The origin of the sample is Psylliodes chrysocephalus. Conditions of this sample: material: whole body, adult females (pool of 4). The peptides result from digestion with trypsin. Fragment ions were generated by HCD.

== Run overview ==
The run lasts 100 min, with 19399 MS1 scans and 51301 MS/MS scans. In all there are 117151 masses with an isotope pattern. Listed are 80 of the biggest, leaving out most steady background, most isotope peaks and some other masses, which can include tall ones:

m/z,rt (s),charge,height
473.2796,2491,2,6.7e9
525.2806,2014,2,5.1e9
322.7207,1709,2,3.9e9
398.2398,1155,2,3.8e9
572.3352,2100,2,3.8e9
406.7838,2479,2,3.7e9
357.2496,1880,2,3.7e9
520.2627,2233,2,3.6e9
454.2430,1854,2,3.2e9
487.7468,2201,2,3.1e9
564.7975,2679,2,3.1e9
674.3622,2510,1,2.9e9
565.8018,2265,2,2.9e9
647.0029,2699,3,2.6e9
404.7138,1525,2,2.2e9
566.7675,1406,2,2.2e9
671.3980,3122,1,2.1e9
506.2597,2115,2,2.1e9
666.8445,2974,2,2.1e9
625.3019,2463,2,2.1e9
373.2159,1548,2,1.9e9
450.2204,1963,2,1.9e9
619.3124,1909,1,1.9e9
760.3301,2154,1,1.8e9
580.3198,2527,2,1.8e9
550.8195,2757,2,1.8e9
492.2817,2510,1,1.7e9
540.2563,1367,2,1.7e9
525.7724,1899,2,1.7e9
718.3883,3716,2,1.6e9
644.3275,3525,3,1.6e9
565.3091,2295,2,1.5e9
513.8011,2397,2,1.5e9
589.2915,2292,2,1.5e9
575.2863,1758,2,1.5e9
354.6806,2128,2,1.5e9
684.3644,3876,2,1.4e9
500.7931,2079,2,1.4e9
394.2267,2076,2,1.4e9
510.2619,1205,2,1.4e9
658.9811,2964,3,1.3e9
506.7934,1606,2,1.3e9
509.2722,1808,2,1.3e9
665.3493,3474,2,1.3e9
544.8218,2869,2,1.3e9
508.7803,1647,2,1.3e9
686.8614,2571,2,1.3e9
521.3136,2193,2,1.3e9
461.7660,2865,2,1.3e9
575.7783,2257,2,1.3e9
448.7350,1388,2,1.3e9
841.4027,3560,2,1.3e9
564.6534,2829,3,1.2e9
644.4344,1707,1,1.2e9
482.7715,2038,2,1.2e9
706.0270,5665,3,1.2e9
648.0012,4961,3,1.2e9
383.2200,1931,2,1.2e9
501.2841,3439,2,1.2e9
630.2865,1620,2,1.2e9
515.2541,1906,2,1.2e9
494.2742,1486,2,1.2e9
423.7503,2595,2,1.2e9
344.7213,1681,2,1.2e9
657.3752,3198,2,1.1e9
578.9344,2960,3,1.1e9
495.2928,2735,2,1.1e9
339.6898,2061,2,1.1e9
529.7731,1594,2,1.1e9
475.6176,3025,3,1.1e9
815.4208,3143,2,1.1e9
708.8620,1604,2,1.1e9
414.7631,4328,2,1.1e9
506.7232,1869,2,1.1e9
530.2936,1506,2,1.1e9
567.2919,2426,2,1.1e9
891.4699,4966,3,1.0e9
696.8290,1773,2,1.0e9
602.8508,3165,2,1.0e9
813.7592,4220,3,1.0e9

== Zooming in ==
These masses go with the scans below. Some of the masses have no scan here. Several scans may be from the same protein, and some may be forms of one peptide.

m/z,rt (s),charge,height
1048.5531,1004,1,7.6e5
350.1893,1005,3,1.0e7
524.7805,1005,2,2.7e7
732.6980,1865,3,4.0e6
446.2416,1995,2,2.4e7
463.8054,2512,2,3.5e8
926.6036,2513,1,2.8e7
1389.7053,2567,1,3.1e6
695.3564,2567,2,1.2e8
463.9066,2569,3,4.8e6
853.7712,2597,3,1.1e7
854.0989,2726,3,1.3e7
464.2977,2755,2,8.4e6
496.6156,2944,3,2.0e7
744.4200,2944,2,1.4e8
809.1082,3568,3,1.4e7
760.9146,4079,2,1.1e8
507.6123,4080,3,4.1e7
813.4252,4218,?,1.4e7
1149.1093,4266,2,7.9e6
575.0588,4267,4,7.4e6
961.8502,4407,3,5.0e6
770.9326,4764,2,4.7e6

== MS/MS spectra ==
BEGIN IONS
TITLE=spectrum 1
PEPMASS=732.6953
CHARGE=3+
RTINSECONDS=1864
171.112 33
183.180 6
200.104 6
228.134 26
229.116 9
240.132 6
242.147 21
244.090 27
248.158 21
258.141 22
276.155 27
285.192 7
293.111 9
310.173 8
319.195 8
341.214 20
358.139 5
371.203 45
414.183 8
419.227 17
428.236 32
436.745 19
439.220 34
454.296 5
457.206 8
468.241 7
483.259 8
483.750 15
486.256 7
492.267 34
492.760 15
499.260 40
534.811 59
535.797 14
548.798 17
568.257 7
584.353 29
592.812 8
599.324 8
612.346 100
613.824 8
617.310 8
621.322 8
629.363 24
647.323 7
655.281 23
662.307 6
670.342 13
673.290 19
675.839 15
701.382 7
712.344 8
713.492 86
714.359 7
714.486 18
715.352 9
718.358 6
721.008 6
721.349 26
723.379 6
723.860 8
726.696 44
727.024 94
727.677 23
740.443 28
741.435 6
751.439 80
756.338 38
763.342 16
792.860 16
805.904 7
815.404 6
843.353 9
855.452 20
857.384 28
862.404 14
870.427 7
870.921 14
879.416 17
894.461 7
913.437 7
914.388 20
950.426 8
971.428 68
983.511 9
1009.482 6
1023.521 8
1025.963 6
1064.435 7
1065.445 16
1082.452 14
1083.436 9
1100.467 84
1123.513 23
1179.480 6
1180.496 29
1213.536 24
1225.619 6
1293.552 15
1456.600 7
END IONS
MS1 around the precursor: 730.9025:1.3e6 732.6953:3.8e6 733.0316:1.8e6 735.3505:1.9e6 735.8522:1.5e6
Candidate peptides:
- RVDQIKDQIENTTSEYEK (prob. 99%)
Annotation: {"b5": 612.346, "parent-NH3³⁺": 727.024, "y9": 1100.467, "y8": 971.428, "b3": 371.203, "parent-H2O³⁺": 726.696, "b4": 499.260, "y6": 756.338, "y3": 439.220, "b8²⁺": 492.267, "b7²⁺": 428.236, "b6": 740.443, "y7": 857.384, "y2": 276.155, "DQ internal": 244.090, "y10": 1213.536, "y5": 655.281, "y2-H2O": 258.141, "QI internal": 242.147, "b7": 855.452, "b7-H2O²⁺": 419.227, "b15²⁺": 879.416, "b9²⁺": 548.798, "y13²⁺": 792.860, "b8-NH3²⁺": 483.750, "b15-NH3²⁺": 870.921, "y9-H2O": 1082.452, "b11²⁺": 670.342, "b8": 983.511, "y9-NH3": 1083.436, "EY internal": 293.111, "b8-H2O²⁺": 483.259, "y4": 568.257, "b15-H2O²⁺": 870.427, "b14-H2O²⁺": 805.904, "y15²⁺": 913.437, "y11-H2O²⁺": 662.307}

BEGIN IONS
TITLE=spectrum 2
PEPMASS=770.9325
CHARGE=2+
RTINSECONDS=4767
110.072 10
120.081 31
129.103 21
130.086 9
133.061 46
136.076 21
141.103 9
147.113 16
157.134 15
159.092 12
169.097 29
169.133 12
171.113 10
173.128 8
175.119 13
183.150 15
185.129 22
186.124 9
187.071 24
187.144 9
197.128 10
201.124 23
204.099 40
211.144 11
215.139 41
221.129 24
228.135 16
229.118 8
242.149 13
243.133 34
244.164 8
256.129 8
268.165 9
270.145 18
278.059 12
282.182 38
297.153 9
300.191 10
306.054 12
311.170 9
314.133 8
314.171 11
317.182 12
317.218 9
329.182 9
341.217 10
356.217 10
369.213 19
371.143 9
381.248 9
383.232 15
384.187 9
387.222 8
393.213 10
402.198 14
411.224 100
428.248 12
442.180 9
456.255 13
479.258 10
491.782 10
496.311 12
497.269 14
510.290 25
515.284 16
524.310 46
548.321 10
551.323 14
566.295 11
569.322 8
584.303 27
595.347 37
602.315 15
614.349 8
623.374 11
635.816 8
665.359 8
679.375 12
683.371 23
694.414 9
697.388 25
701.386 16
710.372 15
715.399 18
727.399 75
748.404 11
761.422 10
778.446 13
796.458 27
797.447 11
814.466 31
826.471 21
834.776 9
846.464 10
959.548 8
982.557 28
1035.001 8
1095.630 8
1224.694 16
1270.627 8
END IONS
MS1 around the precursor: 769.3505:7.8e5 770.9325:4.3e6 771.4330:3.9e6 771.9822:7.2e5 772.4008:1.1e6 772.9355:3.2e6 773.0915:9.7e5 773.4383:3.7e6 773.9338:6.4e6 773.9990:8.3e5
Candidate peptides:
- ISSVQSIVPALELAN (prob. 98%)
Annotation: {"PALE internal": 411.224, "y7": 727.399, "PALEL internal": 524.310, "y1": 133.061, "y2": 204.099, "PAL internal": 282.182, "PALELA internal": 595.347, "b8": 814.466, "b10": 982.557, "b6-H2O": 584.303, "b8-H2O": 796.458, "b7-H2O": 697.388, "y2-NH3": 187.071, "b2": 201.124, "y8": 826.471, "b4-H2O": 369.213, "b3-H2O": 270.145, "b7": 715.399, "b5": 515.284, "b12": 1224.694, "b6": 602.315, "y7-NH3": 710.372, "b5-H2O": 497.269, "SSVQ internal": 402.198, "y3": 317.182, "VQSI internal": 428.248, "b8-NH3": 797.447, "ALE internal": 314.171, "SIV internal": 300.191, "LEL internal": 356.217, "VPA internal": 268.165, "QSI-H2O internal": 311.170, "QSI internal": 329.182, "IVPA internal": 381.248, "a2": 173.128, "b4": 387.222}

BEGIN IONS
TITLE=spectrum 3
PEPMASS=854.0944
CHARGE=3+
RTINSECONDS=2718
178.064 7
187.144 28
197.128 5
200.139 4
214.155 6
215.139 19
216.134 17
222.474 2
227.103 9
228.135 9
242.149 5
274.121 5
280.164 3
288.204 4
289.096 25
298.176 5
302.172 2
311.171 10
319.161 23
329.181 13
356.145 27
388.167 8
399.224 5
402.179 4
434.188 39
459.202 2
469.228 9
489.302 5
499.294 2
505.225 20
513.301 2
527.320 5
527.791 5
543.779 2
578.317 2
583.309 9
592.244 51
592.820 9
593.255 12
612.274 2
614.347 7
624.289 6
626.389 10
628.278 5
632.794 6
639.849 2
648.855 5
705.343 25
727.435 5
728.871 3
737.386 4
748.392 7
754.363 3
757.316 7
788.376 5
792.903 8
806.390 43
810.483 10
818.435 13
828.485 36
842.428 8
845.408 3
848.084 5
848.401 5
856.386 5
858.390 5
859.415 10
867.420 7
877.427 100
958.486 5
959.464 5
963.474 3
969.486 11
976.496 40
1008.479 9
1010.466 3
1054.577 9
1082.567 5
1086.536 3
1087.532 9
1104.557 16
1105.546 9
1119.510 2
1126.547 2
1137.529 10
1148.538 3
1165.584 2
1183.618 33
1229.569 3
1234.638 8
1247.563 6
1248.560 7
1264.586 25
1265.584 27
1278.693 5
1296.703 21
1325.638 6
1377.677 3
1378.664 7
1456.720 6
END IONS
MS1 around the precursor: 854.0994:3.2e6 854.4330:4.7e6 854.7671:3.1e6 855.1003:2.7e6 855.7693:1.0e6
Candidate peptides:
- TLSKPVTTPEEIC(+57.02)QVATISAN(+0.98)GDK (prob. 99%)
Annotation: {"y9": 877.427, "y8": 806.390, "y10": 976.496, "y4": 434.188, "b8": 828.485, "b11": 1183.618, "a2": 187.144, "y12 M+1": 1265.584, "PEE internal": 356.145, "y12": 1264.586, "y7": 705.343, "C(+57.02)Q internal": 289.096, "y3": 319.161, "b12": 1296.703, "y5": 505.225, "b2": 215.139, "SK internal": 216.134, "y11": 1104.557, "b6": 626.389, "y9-H2O": 859.415, "y11-NH3": 1087.532, "b10": 1054.577, "b11-H2O²⁺": 583.309, "QV internal": 228.135, "y19-H2O²⁺": 1008.479, "PE internal": 227.103, "PEEI internal": 469.228, "b14²⁺": 792.903, "C(+57.02)QV internal": 388.167, "b15²⁺": 842.428, "PEEIC(+57.02)Q internal": 757.316, "y12-NH3 M+1": 1248.560, "y12²⁺": 632.794, "y12-NH3": 1247.563, "y12-NH3²⁺": 624.289, "b2-H2O": 197.128, "y10-H2O": 958.486, "b7": 727.435, "b5": 527.320, "PVTT internal": 399.224, "y10-NH3": 959.464, "y16-NH3²⁺": 858.390, "IC(+57.02) internal": 274.121, "PVT internal": 298.176, "b12²⁺": 648.855, "b10²⁺": 527.791, "b12-H2O": 1278.693, "y8-H2O": 788.376, "IC(+57.02)Q internal": 402.179, "QV-CO internal": 200.139, "y13": 1377.677, "y11-H2O": 1086.536, "PVT-H2O internal": 280.164, "b13²⁺": 728.871, "b12-H2O²⁺": 639.849, "C(+57.02)QVA internal": 459.202, "b3": 302.172, "y11-H2O²⁺": 543.779}

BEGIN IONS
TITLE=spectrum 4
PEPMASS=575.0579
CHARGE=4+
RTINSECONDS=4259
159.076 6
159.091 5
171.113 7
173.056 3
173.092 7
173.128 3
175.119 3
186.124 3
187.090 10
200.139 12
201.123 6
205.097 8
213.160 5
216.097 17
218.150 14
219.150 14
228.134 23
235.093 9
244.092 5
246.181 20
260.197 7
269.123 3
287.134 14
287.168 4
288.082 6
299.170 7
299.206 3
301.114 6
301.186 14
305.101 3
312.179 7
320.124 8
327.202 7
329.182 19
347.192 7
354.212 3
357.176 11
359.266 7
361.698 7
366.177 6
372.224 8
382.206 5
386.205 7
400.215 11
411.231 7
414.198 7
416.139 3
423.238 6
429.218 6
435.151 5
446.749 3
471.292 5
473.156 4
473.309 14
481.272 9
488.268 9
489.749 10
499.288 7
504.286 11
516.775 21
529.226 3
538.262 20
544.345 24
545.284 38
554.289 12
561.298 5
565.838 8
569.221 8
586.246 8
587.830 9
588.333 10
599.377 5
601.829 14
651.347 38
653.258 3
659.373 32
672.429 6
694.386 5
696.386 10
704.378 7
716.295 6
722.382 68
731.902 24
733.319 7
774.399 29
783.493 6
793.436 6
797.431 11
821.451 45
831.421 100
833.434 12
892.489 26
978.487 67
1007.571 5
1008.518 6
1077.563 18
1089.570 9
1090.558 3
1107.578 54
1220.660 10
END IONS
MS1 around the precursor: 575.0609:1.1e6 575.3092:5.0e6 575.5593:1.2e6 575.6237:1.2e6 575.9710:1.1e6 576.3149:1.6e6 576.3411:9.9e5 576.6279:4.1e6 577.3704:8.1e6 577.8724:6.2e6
Candidate peptides:
- ATLHDIAVATGGIVFGDDANIVK (prob. 99%)
Annotation: {"y8": 831.421, "b7": 722.382, "y9": 978.487, "b12": 1107.578, "b8": 821.451, "b12-H2O²⁺": 545.284, "b6": 651.347, "y6": 659.373, "y7": 774.399, "b9": 892.489, "y5": 544.345, "NI internal": 228.134, "b11-H2O²⁺": 516.775, "b5": 538.262, "y2": 246.181, "VATG internal": 329.182, "y10": 1077.563, "TGG internal": 216.097, "ATGG internal": 287.134, "b13-H2O²⁺": 601.829, "y4": 473.309, "NI-CO internal": 200.139, "b12²⁺": 554.289, "y9²⁺": 489.749, "b13": 1220.660, "b12-H2O": 1089.570, "b10-H2O²⁺": 488.268, "FGD internal": 320.124, "FG internal": 205.097, "b7-H2O": 704.378, "y3": 359.266, "DANI internal": 414.198, "b7²⁺": 361.698, "b8²⁺": 411.231, "ANI internal": 299.170, "b2": 173.092, "NIV internal": 327.202, "AV internal": 171.113, "DAN internal": 301.114, "LHD internal": 366.177, "TG internal": 159.076, "GDD internal": 288.082, "b4": 423.238, "a7": 694.386, "IV internal": 213.160, "FGDD internal": 435.151, "DDAN internal": 416.139, "b9²⁺": 446.749, "GD internal": 173.056}

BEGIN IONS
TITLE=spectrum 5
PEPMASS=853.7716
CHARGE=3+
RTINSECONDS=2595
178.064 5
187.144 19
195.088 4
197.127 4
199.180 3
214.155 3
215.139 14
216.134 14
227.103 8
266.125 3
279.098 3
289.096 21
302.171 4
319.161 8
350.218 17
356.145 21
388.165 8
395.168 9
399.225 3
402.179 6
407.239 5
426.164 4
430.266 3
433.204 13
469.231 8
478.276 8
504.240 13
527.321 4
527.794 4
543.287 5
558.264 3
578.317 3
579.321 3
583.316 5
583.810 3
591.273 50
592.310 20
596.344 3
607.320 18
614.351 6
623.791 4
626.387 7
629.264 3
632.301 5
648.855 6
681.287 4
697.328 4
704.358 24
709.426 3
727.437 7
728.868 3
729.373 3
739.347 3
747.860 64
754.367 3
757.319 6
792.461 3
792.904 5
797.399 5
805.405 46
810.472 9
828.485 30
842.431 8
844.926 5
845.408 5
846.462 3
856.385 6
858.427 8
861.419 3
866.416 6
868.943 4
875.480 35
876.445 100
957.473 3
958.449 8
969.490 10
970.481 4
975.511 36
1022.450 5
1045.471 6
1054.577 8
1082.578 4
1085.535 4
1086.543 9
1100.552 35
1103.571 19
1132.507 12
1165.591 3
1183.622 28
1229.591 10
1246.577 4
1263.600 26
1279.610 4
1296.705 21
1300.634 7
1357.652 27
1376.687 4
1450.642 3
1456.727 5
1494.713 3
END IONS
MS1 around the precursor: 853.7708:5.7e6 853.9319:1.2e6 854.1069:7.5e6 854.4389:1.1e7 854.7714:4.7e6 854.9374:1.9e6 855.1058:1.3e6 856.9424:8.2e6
Compared with scan 3, this peptide measures about 0.97 Da lighter. The peaks in common include that scan's b10²⁺, b11, b12, b12²⁺, b13²⁺, b14²⁺, b15²⁺ and y3. Shifted by that mass: that scan's y7 to 704.358, y8 to 805.405, y9 to 876.445, y10 to 975.511, y11 to 1103.571.
Candidate peptides:
- TLSKPVTTPEEIC(+57.02)QVATISANGDK (prob. 99%)
Annotation: {"y9": 876.445, "y6": 591.273, "y8": 805.405, "y10": 975.511, "b8": 828.485, "b11": 1183.622, "y12": 1263.600, "y7": 704.358, "C(+57.02)Q internal": 289.096, "PEE internal": 356.145, "b12": 1296.705, "b11²⁺": 592.310, "a2": 187.144, "y11": 1103.571, "SK internal": 216.134, "b2": 215.139, "y4": 433.204, "y5": 504.240, "y11-NH3": 1086.543, "b8-H2O": 810.472, "b10": 1054.577, "y18-H2O²⁺": 958.449, "b15²⁺": 842.431, "y3": 319.161, "PEEI internal": 469.231, "PE internal": 227.103, "y9-H2O": 858.427, "C(+57.02)QV internal": 388.165, "b7": 727.437, "b6": 626.387, "PEEIC(+57.02)Q internal": 757.319, "y16²⁺": 866.416, "b12²⁺": 648.855, "IC(+57.02)Q internal": 402.179, "b14²⁺": 792.904, "y11-H2O²⁺": 543.287, "y12²⁺": 632.301, "b13": 1456.727, "b10²⁺": 527.794, "y12-NH3²⁺": 623.791, "y12-NH3": 1246.577, "b5": 527.321, "y13": 1376.687, "b3": 302.171, "b2-H2O": 197.127, "b16-H2O²⁺": 868.943, "b13²⁺ M+1": 729.373, "PEEIC(+57.02) internal": 629.264, "PVTT internal": 399.225, "b13²⁺": 728.868, "b7-H2O": 709.426, "b4": 430.266}

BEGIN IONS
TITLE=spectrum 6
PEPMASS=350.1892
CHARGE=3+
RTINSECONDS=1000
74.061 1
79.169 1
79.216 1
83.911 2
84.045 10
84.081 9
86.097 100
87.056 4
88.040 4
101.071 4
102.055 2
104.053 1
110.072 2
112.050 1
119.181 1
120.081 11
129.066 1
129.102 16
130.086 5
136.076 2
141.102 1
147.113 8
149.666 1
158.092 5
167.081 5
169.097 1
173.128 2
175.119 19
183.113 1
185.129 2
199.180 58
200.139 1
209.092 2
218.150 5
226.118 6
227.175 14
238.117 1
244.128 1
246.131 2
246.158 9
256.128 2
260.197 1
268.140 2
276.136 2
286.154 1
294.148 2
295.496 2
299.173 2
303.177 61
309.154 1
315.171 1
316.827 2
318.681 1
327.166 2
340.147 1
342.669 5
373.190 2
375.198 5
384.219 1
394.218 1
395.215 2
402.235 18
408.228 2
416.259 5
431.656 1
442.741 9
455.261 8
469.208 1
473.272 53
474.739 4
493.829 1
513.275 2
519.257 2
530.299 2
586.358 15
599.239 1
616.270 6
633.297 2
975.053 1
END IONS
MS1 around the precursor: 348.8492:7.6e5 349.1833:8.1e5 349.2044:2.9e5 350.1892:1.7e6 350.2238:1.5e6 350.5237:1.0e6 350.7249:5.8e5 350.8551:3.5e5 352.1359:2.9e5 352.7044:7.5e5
Candidate peptides:
- DKFQNIGAR (prob. 98%)
Annotation: {"imm(L/I)": 86.097, "y3": 303.177, "y1": 175.119, "imm(F)": 120.081, "imm(Q-NH3)": 84.045, "imm(K-NH3)": 84.081, "y2": 246.158, "b5-NH3": 616.270, "b2-H2O": 226.118, "y1-NH3": 158.092, "y4": 416.259, "imm(N)": 87.056, "imm(Q)": 101.071, "a1": 88.040, "b4": 519.257, "b5": 633.297, "FQ internal": 276.136, "y5": 530.299, "b3-H2O": 373.190, "y5-NH3": 513.275, "y3-NH3": 286.154, "b2": 244.128, "GA internal": 129.066}

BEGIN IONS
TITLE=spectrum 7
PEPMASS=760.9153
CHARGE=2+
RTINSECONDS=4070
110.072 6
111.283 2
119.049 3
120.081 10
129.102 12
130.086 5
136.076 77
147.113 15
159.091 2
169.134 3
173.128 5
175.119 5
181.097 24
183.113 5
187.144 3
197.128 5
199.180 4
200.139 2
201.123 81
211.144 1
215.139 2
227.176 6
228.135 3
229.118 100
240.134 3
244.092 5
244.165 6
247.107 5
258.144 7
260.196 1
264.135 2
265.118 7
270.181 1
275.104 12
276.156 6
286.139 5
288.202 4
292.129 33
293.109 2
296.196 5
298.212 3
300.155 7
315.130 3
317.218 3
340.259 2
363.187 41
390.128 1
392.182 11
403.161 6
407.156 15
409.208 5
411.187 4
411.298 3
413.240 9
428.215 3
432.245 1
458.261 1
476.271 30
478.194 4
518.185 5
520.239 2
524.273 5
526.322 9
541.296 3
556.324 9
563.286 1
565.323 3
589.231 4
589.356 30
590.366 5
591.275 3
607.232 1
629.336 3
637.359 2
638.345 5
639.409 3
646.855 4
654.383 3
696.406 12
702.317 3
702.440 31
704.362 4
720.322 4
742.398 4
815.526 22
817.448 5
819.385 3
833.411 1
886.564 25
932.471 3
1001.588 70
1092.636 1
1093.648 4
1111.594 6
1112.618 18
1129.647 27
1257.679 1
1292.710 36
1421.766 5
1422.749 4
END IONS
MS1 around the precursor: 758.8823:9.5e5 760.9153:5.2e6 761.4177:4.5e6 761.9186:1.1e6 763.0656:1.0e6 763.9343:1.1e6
Candidate peptides:
- VEYQDALLLLSEK (prob. 99%)
Annotation: {"b2": 229.118, "a2": 201.123, "imm(Y)": 136.076, "y9": 1001.588, "y3": 363.187, "y11": 1292.710, "YQ internal": 292.129, "y6": 702.440, "y5": 589.356, "y4": 476.271, "y10": 1129.647, "y8": 886.564, "y7": 815.526, "y10-NH3": 1112.618, "y1": 147.113, "YQD internal": 407.156, "y1-H2O": 129.102, "b3": 392.182, "DALL internal": 413.240, "y10-H2O²⁺": 556.324, "y2-H2O": 258.144, "DAL internal": 300.155, "LL internal": 227.176, "y2": 276.156, "y1-NH3": 130.086, "QD internal": 244.092, "y11-NH3²⁺": 638.345, "y11²⁺": 646.855, "LL-CO internal": 199.180, "YQDA internal": 478.194, "QDAL internal": 428.215, "ALL internal": 298.212, "b7": 819.385, "QDA internal": 315.130, "b8": 932.471, "y10²⁺": 565.323, "ALLL internal": 411.298, "LLL internal": 340.259, "b4": 520.239, "YQ-CO internal": 264.135, "y4-H2O": 458.261}

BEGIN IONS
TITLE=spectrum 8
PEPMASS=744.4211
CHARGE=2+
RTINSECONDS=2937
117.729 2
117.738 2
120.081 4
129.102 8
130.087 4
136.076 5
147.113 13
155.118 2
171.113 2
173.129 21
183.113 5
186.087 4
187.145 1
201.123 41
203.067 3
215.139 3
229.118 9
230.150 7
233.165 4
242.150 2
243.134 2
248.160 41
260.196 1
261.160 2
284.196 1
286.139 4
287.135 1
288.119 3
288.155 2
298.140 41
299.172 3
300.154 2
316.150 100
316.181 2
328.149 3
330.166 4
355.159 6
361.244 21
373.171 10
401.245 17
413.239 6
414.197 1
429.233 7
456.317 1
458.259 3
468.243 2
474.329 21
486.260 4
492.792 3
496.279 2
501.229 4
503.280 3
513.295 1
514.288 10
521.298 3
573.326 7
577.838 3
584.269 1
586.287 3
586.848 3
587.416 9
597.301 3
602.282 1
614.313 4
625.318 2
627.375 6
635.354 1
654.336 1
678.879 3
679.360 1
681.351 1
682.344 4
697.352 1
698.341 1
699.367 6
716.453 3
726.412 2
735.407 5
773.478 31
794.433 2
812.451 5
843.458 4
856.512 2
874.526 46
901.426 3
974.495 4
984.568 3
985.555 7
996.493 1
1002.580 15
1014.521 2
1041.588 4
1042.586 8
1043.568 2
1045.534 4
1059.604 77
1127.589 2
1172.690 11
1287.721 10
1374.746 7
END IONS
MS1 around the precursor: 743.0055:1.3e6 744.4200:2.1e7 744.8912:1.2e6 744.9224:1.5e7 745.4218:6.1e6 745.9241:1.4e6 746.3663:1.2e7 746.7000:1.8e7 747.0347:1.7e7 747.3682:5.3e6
Candidate peptides:
- LSDLGQTGEILITK (prob. 99%)
Annotation: {"b3": 316.150, "y10": 1059.604, "y8": 874.526, "y2": 248.160, "b2": 201.123, "b3-H2O": 298.140, "y7": 773.478, "y4": 474.329, "a2": 173.129, "y3": 361.244, "y9": 1002.580, "y1": 147.113, "y11": 1172.690, "SDLG internal": 373.171, "y12": 1287.721, "y5": 587.416, "DL internal": 229.118, "y1-H2O": 129.102, "y10-NH3": 1042.586, "b4": 429.233, "y2-H2O": 230.150, "y9-NH3": 985.555, "y13": 1374.746, "GEIL internal": 413.239, "b2-H2O": 183.113, "parent-H2O²⁺": 735.407, "y1-NH3": 130.087, "y10-H2O": 1041.588, "b6": 614.313, "DLG internal": 286.139, "GQ internal": 186.087, "b5": 486.260, "LGQ internal": 299.172, "y10-H2O²⁺": 521.298, "y11²⁺": 586.848, "y6": 716.453, "TGE internal": 288.119, "y9-H2O": 984.568, "a5": 458.259, "b9": 901.426, "SD internal": 203.067, "y11-H2O²⁺": 577.838, "IT internal": 215.139, "y9-H2O²⁺": 492.792, "y13-H2O²⁺": 678.879, "LG internal": 171.113, "b5-H2O": 468.243, "GEI internal": 300.154, "EI internal": 243.134, "y8-H2O": 856.512, "a3": 288.155, "b11": 1127.589, "b10-H2O": 996.493, "y12-H2O²⁺": 635.354, "b7-H2O": 697.352, "y13-NH3²⁺": 679.360, "y4-H2O": 456.317, "GQT internal": 287.135, "IT-CO internal": 187.145, "DLGQ internal": 414.197, "b7-NH3": 698.341}
Probably mixed in: SIELAMGENSPVLK, 2+, precursor 744.39. Ions: y2 260.196, b3 330.166, b5 514.288, y8 843.458, y9 974.495, y10 1045.534

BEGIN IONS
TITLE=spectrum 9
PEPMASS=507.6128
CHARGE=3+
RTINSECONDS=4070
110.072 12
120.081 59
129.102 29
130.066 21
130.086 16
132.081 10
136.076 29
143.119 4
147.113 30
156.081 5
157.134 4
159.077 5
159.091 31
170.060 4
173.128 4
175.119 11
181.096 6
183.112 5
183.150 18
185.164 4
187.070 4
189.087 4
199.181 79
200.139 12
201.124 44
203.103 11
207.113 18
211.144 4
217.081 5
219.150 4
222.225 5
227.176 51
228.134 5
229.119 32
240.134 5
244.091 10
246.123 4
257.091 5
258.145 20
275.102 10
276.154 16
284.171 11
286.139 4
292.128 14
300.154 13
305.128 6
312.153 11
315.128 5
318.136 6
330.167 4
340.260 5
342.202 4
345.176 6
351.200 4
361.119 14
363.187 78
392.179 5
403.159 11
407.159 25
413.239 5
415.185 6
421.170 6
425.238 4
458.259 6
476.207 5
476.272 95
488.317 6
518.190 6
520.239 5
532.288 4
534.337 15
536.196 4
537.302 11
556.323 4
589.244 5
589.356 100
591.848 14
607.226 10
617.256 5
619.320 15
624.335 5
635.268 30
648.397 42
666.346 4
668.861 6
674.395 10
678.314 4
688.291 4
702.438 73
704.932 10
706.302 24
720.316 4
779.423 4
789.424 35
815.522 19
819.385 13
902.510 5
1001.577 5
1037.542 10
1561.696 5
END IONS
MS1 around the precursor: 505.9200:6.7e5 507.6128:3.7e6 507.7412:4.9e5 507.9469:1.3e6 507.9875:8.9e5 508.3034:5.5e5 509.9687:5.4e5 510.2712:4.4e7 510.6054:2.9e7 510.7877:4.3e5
Same neutral mass as scan 7, at another charge and at about the same time. Shared peaks include scan 7's y1, y2, y3, y4, y5, y6, y7 and y9.
Candidate peptides:
- VEYQDALLLLSEK (prob. 99%)
Annotation: {"y5": 589.356, "y4": 476.272, "y3": 363.187, "y6": 702.438, "a2": 201.124, "b2": 229.119, "b5": 635.268, "y1": 147.113, "y1-H2O": 129.102, "imm(Y)": 136.076, "b6": 706.302, "y2-NH3²⁺": 130.066, "y2-H2O": 258.145, "y7": 815.522, "y2": 276.154, "y1-NH3": 130.086, "YQ internal": 292.128, "DAL internal": 300.154, "b7": 819.385, "EYQ-H2O internal": 403.159, "LSE-H2O internal": 312.153, "QD internal": 244.091, "y4-H2O": 458.259, "EYQ internal": 421.170, "y3-H2O": 345.176, "DA-CO internal": 159.077, "b3": 392.179, "SE internal": 217.081, "b5-H2O": 617.256, "LLL internal": 340.260, "b4": 520.239, "QDA internal": 315.128, "DALL internal": 413.239, "y9": 1001.577, "b6-H2O": 688.291, "y10-H2O²⁺": 556.323, "DA internal": 187.070, "SE-CO internal": 189.087, "LSE internal": 330.167, "EYQD internal": 536.196}
Probably mixed in: ILDWVTIR, 2+, precursor 508.30. Ions: y1 175.119, b2 227.176, b3 342.202, y4 488.317, y5 674.395, y6 789.424, y7 902.510

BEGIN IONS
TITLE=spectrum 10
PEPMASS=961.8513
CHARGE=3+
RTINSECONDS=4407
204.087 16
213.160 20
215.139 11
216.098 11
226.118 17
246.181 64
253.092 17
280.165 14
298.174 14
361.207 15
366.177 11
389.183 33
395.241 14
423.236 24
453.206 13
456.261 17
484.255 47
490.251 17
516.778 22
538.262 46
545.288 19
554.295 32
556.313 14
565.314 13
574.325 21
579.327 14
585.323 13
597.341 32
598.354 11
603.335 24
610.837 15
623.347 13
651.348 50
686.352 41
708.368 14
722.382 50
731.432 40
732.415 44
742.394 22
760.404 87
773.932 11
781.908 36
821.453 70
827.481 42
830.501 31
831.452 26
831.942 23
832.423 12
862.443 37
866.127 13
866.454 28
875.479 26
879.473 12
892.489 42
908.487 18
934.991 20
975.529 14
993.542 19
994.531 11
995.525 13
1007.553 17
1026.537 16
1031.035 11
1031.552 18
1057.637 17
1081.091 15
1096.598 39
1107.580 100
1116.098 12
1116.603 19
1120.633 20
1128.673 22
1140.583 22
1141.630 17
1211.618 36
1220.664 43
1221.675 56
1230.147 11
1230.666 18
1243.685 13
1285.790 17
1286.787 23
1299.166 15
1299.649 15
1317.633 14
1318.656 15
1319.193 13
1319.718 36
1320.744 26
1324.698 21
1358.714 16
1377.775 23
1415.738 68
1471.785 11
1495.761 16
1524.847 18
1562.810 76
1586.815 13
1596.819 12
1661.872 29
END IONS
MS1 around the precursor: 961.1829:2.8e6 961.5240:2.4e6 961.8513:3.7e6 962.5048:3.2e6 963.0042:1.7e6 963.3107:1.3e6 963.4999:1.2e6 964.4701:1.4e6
Candidate peptides:
- ATLHDIAVATGGIVFGDDANIVKLEDVK picked at isotope +2 (prob. 99%)
Annotation: {"b12": 1107.580, "y14": 1562.810, "b8": 821.453, "y13": 1415.738, "y2": 246.181, "b13 M+1": 1221.675, "b7": 722.382, "b6": 651.348, "b5": 538.262, "b13": 1220.664, "b9": 892.489, "y6": 731.432, "b14": 1319.718, "y14²⁺": 781.908, "b12²⁺": 554.295, "y7": 830.501, "y15": 1661.872, "y25³⁺ M+1": 866.454, "y15²⁺": 831.452, "b4": 423.236, "y5": 603.335, "y10": 1128.673, "b11-H2O²⁺": 516.778, "IV internal": 213.160, "y22²⁺ M+1": 1116.603, "b10": 993.542, "b12-H2O²⁺": 545.288, "HD internal": 253.092, "y9": 1057.637, "y4": 490.251, "y12": 1358.714, "b21²⁺": 1026.537, "y3": 361.207, "b13²⁺": 610.837, "b10-H2O": 975.529, "y10-NH3²⁺": 556.313, "a4": 395.241, "y13²⁺": 708.368, "y5-H2O": 585.323, "y19²⁺": 995.525, "y25³⁺": 866.127, "a6": 623.347, "y11": 1243.685, "y22²⁺": 1116.098, "y16-NH3²⁺": 879.473, "TGG internal": 216.098, "LHD internal": 366.177, "y24²⁺": 1230.147, "TL internal": 215.139, "y20²⁺": 1031.035}

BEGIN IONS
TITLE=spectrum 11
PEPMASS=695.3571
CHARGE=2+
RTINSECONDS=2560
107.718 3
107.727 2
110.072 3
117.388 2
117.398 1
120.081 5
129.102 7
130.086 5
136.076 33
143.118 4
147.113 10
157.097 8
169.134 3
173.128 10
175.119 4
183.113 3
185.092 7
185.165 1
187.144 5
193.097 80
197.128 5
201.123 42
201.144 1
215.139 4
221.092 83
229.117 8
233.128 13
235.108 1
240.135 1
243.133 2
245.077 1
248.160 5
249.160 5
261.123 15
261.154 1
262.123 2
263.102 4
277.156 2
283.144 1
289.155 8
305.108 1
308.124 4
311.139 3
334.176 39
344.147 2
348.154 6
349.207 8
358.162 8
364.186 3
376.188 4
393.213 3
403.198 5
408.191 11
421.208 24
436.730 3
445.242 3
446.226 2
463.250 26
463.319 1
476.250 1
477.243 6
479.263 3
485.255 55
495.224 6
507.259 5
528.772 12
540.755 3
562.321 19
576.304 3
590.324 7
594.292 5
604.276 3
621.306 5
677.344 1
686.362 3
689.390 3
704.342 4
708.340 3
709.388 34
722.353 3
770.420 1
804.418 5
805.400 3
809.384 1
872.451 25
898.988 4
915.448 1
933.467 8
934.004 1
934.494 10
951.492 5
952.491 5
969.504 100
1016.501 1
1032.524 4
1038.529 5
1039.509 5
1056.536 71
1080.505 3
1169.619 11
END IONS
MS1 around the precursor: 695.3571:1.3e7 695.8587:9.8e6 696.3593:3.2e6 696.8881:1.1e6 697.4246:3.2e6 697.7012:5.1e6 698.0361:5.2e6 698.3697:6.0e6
Candidate peptides:
- GYISPYFVNTTK (prob. 99%)
Annotation: {"y8": 969.504, "b2": 221.092, "a2": 193.097, "y9": 1056.536, "y8²⁺": 485.255, "IS internal": 201.123, "b3": 334.176, "y6": 709.388, "imm(Y)": 136.076, "y4": 463.250, "y7": 872.451, "b4": 421.208, "y5": 562.321, "PY internal": 261.123, "PY-CO internal": 233.128, "y9²⁺": 528.772, "y10": 1169.619, "PYF internal": 408.191, "IS-CO internal": 173.128, "y1": 147.113, "y3": 349.207, "SP-CO internal": 157.097, "y1-H2O": 129.102, "SP internal": 185.092, "SPYF internal": 495.224, "SPY internal": 348.154, "b4-H2O": 403.198, "imm(F)": 120.081, "y8-H2O M+1": 952.491, "PYFV internal": 507.259, "y9-NH3": 1039.509, "YI-CO internal": 249.160, "y1-NH3": 130.086, "y9-H2O": 1038.529, "y8-H2O": 951.492, "y2": 248.160, "PYFVN internal": 621.306, "a4": 393.213, "YF internal": 311.139, "IS-H2O internal": 183.113, "y10-H2O²⁺": 576.304, "YIS internal": 364.186, "y4-H2O": 445.242, "PYFVNT internal": 722.353, "y7²⁺": 436.730, "y4-NH3": 446.226, "YI internal": 277.156, "y8-H2O²⁺": 476.250, "YF-CO internal": 283.144}

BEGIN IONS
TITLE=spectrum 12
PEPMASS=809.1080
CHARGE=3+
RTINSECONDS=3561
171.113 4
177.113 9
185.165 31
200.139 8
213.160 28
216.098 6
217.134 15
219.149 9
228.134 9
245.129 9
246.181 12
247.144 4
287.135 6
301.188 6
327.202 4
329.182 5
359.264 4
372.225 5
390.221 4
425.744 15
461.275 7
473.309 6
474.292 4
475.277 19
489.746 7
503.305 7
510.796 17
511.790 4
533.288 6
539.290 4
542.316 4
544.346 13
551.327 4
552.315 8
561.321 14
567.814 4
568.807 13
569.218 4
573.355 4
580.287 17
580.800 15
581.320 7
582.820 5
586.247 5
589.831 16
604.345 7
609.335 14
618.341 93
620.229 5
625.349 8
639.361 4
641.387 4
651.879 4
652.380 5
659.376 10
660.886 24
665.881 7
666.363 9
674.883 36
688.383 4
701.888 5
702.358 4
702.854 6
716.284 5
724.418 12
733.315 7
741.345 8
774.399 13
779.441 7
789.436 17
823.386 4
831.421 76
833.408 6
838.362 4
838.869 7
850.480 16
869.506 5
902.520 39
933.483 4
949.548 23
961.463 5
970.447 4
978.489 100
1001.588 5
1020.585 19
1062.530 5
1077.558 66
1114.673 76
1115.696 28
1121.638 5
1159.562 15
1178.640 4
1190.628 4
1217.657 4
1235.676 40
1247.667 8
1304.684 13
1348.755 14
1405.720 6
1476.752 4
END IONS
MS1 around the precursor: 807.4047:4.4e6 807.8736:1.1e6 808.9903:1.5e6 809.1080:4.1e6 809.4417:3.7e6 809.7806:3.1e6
Against scan 4, the neutral mass is about 128.10 Da heavier. The peaks in common include that scan's y4, y5, y6, y7, y8, y9, y9²⁺ and y10. Moved by the same mass: scan 4's b2 to 301.188 (b3 here), b4 to 551.327 (b5 here), b5 to 666.363 (b6 here), b6 to 779.441 (b7 here), b7 to 850.480 (b8 here).
Candidate peptides:
- KATLHDIAVATGGIVFGDDANIVK (prob. 99%)
Annotation: {"y9": 978.489, "b13²⁺": 618.341, "y8": 831.421, "y10": 1077.558, "b13": 1235.676, "b14²⁺": 674.883, "IV-CO internal": 185.165, "IV internal": 213.160, "b9": 949.548, "b9²⁺": 475.277, "b10": 1020.585, "b10²⁺": 510.796, "b16-NH3²⁺": 789.436, "b8": 850.480, "b12²⁺": 589.831, "b8²⁺": 425.744, "b14": 1348.755, "b13-H2O²⁺": 609.335, "b11²⁺": 561.321, "y5": 544.346, "y7": 774.399, "y13": 1304.684, "y2": 246.181, "b15²⁺": 724.418, "y6": 659.376, "b6": 666.363, "VF-CO internal": 219.149, "NI internal": 228.134, "y12": 1247.667, "b2": 200.139, "b11-H2O²⁺": 552.315, "b14-H2O²⁺": 665.881, "b7": 779.441, "b12-NH3²⁺": 581.320, "y9²⁺": 489.746, "y4": 473.309, "b3": 301.188, "TGG internal": 216.098, "y14": 1405.720, "ATGG internal": 287.135, "y9-NH3": 961.463, "VATG internal": 329.182, "b11": 1121.638, "VF internal": 247.144, "y3": 359.264, "AV internal": 171.113, "b13-H2O": 1217.657, "NIV internal": 327.202, "b5": 551.327, "b7²⁺": 390.221}

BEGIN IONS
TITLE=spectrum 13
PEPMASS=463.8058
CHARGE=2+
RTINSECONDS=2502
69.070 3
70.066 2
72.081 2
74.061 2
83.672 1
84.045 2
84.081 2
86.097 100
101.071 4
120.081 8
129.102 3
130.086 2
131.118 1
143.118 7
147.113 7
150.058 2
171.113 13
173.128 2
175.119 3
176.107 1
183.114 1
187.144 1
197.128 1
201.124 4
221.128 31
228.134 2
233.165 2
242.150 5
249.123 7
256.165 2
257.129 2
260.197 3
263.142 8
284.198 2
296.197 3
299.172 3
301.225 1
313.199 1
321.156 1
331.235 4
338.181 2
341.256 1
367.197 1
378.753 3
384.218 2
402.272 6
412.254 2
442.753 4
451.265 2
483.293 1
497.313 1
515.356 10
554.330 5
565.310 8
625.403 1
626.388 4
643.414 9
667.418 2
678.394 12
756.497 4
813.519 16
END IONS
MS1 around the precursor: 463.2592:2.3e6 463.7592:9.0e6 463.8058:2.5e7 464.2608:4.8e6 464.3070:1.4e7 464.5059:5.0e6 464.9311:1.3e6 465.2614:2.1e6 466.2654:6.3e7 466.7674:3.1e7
Candidate peptides:
- IGLQIAAIK (prob. 99%)
Annotation: {"imm(L/I)": 86.097, "y8": 813.519, "b2": 171.113, "y5": 515.356, "y6": 643.414, "y1": 147.113, "a2": 143.118, "y4": 402.272, "LQ internal": 242.150, "imm(Q)": 101.071, "y7": 756.497, "y3": 331.235, "y6-NH3": 626.388, "y2": 260.197, "y1-H2O": 129.102, "GLQ internal": 299.172, "y7²⁺": 378.753, "y1-NH3": 130.086, "b4": 412.254, "b3": 284.198, "b7": 667.418, "IAA internal": 256.165, "imm(Q-NH3)": 84.045, "imm(K-NH3)": 84.081}

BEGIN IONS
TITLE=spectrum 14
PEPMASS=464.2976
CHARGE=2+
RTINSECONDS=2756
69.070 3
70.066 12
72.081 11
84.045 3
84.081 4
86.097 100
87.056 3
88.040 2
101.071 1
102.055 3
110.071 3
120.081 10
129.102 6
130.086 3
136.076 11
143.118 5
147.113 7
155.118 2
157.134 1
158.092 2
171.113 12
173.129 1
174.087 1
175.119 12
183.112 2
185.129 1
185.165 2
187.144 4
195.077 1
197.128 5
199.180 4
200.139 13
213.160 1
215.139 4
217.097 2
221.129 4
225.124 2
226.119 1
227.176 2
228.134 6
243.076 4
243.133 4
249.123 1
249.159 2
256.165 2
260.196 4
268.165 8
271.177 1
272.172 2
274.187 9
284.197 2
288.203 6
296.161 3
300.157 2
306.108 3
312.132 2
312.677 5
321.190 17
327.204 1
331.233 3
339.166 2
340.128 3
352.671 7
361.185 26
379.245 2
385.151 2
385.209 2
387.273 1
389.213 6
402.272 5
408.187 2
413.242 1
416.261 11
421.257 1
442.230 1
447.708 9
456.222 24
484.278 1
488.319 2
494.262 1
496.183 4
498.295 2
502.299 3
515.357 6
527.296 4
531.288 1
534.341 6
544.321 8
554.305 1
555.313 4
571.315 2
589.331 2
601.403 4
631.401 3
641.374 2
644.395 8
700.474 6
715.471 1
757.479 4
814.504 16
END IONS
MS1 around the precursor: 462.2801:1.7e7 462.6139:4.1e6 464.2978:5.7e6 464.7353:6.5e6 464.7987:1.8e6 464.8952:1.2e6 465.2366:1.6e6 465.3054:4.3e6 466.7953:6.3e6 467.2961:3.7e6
Relative to scan 13, the neutral mass is about 0.98 Da heavier. Recurring here: that scan's b2, b3, y1, y2, y3, y4 and y5. Moved by the same mass, divided by the ion's charge: that scan's b4 to 413.242, y6 to 644.395, y7 to 757.479, y7²⁺ to 379.245, y8 to 814.504.
Candidate peptides:
- IGLQ(+0.98)IAAIK (prob. 99%)
Annotation: {"imm(L/I)": 86.097, "y8": 814.504, "b2": 171.113, "y6": 644.395, "y1": 147.113, "y5": 515.357, "y1-H2O": 129.102, "a2": 143.118, "y4": 402.272, "y7": 757.479, "y2": 260.196, "imm(K-NH3)": 84.081, "y3": 331.233, "y1-NH3": 130.086, "Q(+0.98)IAA internal": 385.209, "y7²⁺": 379.245, "b3": 284.197, "GLQ(+0.98) internal": 300.157, "IAA internal": 256.165, "b4": 413.242}

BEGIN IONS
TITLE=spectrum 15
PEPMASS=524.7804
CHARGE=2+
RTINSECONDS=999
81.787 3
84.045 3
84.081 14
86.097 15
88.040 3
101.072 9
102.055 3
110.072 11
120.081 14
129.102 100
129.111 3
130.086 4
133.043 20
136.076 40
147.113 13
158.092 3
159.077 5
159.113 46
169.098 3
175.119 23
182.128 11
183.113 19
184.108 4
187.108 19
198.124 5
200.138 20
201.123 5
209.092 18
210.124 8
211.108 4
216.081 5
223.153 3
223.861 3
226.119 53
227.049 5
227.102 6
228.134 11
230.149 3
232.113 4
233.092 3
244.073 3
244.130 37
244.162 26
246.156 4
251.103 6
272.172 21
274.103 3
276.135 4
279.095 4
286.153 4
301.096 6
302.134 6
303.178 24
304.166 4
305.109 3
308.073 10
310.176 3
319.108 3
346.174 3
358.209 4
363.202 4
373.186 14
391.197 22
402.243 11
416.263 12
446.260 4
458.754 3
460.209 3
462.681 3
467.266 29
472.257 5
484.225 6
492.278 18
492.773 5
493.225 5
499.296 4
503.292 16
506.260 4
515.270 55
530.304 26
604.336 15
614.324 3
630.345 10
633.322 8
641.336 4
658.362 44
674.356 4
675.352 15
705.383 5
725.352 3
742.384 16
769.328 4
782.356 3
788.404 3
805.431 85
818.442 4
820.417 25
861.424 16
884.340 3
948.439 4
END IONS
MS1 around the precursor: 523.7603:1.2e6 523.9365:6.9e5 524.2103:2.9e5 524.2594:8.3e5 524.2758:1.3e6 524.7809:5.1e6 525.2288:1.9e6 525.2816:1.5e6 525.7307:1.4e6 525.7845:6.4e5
The same neutral mass as scan 6, at another charge and at about the same time. The peaks in common include that scan's b2, y1, y2, y3, y4 and y5.
Candidate peptides:
- DKFQNIGAR (prob. 99%)
Annotation: {"y7": 805.431, "b2-H2O": 226.119, "y6": 658.362, "b2": 244.130, "y8²⁺": 467.266, "y5": 530.304, "y3": 303.178, "y1": 175.119, "b3": 391.197, "imm(L/I)": 86.097, "b3-H2O": 373.186, "imm(F)": 120.081, "imm(K-NH3)": 84.081, "y4": 416.263, "imm(Q)": 101.072, "b2-NH3": 227.102, "y6-NH3": 641.336, "y3-NH3": 286.153, "y2": 246.156, "a3": 363.202, "y8-NH3²⁺": 458.754, "y1-NH3": 158.092, "y7-NH3": 788.404, "imm(Q-NH3)": 84.045, "a1": 88.040}

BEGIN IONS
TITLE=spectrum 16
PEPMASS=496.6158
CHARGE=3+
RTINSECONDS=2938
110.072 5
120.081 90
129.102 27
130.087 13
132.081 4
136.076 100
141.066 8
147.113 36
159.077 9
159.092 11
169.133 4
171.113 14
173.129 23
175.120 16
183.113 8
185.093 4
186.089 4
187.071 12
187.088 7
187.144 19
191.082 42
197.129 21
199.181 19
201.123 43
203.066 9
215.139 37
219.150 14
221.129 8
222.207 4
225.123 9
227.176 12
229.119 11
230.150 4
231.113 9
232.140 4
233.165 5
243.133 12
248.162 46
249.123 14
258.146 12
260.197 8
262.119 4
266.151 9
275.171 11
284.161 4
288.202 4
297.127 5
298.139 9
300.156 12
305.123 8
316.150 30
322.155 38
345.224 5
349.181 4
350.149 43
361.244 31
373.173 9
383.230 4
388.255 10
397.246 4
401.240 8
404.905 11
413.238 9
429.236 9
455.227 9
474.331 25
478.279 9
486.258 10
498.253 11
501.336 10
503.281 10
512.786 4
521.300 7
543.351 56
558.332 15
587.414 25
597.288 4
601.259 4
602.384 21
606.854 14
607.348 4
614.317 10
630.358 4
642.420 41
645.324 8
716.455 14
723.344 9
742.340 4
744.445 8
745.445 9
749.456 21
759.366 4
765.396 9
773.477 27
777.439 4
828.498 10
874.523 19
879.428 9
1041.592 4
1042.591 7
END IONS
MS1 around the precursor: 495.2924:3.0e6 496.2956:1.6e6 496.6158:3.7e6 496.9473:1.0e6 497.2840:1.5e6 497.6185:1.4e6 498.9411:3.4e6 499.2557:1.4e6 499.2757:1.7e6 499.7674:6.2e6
The same neutral mass as scan 8, in a different charge state and at about the same time. Recurring here: that scan's y1, y2, y3, y4, y5, y6, y7 and y8.
Candidate peptides:
- LSDLGQTGEILITK (prob. 99%)
Annotation: {"y2": 248.162, "b2": 201.123, "y1": 147.113, "y3": 361.244, "b3": 316.150, "y1-H2O": 129.102, "y7": 773.477, "y4": 474.331, "y5": 587.414, "a2": 173.129, "y8": 874.523, "y6": 716.455, "y1-NH3": 130.087, "GEI internal": 300.156, "b5": 486.258, "b6": 614.317, "SDLG internal": 373.173, "GEIL internal": 413.238, "b4": 429.236, "b3-H2O": 298.139, "a4": 401.240, "b2-H2O": 183.113, "y10-NH3": 1042.591, "y10-H2O²⁺": 521.300, "y10-H2O": 1041.592, "y2-H2O": 230.150, "b6-NH3": 597.288}

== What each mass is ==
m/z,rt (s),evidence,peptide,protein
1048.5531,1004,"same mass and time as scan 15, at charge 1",DKFQNIGAR,Heat shock protein 60 (A0A9P0CME0)
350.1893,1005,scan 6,DKFQNIGAR,Heat shock protein 60 (A0A9P0CME0)
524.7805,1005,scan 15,DKFQNIGAR,Heat shock protein 60 (A0A9P0CME0)
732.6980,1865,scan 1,RVDQIKDQIENTTSEYEK,Heat shock protein 60 (A0A9P0CME0)
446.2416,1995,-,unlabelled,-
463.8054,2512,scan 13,IGLQIAAIK,Heat shock protein 60 (A0A9P0CME0)
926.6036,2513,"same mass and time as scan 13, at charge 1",IGLQIAAIK,Heat shock protein 60 (A0A9P0CME0)
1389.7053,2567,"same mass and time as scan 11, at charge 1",GYISPYFVNTTK,Heat shock protein 60 (A0A9P0CME0)
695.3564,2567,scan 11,GYISPYFVNTTK,Heat shock protein 60 (A0A9P0CME0)
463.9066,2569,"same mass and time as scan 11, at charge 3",GYISPYFVNTTK,Heat shock protein 60 (A0A9P0CME0)
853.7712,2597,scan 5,TLSKPVTTPEEIC(+57.02)QVATISANGDK,Heat shock protein 60 (A0A9P0CME0)
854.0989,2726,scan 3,TLSKPVTTPEEIC(+57.02)QVATISAN(+0.98)GDK,Heat shock protein 60 (A0A9P0CME0)
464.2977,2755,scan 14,IGLQ(+0.98)IAAIK,Heat shock protein 60 (A0A9P0CME0)
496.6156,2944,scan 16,LSDLGQTGEILITK,Heat shock protein 60 (A0A9P0CME0)
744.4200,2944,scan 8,LSDLGQTGEILITK,Heat shock protein 60 (A0A9P0CME0)
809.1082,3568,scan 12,KATLHDIAVATGGIVFGDDANIVK,Heat shock protein 60 (A0A9P0CME0)
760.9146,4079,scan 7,VEYQDALLLLSEK,Heat shock protein 60 (A0A9P0CME0)
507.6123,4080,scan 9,VEYQDALLLLSEK,Heat shock protein 60 (A0A9P0CME0)
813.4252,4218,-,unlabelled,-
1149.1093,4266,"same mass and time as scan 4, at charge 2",ATLHDIAVATGGIVFGDDANIVK,Heat shock protein 60 (A0A9P0CME0)
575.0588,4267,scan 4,ATLHDIAVATGGIVFGDDANIVK,Heat shock protein 60 (A0A9P0CME0)
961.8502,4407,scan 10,ATLHDIAVATGGIVFGDDANIVKLEDVK picked at isotope +2,Heat shock protein 60 (A0A9P0CME0)
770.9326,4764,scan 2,ISSVQSIVPALELAN,Heat shock protein 60 (A0A9P0CME0)

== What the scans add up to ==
- Scans 1, 2, 3, 4, 5, 6, 7, 8, 9, 10, 11, 12, 13, 14, 15 and 16: 11 peptides of Heat shock protein 60 (PSYICH_LOCUS5793, A0A9P0CME0). These scans cover residues 88-96, 157-180, 222-233, 237-249, 251-265, 293-301, 310-352 and 370-387 of its 573 residues.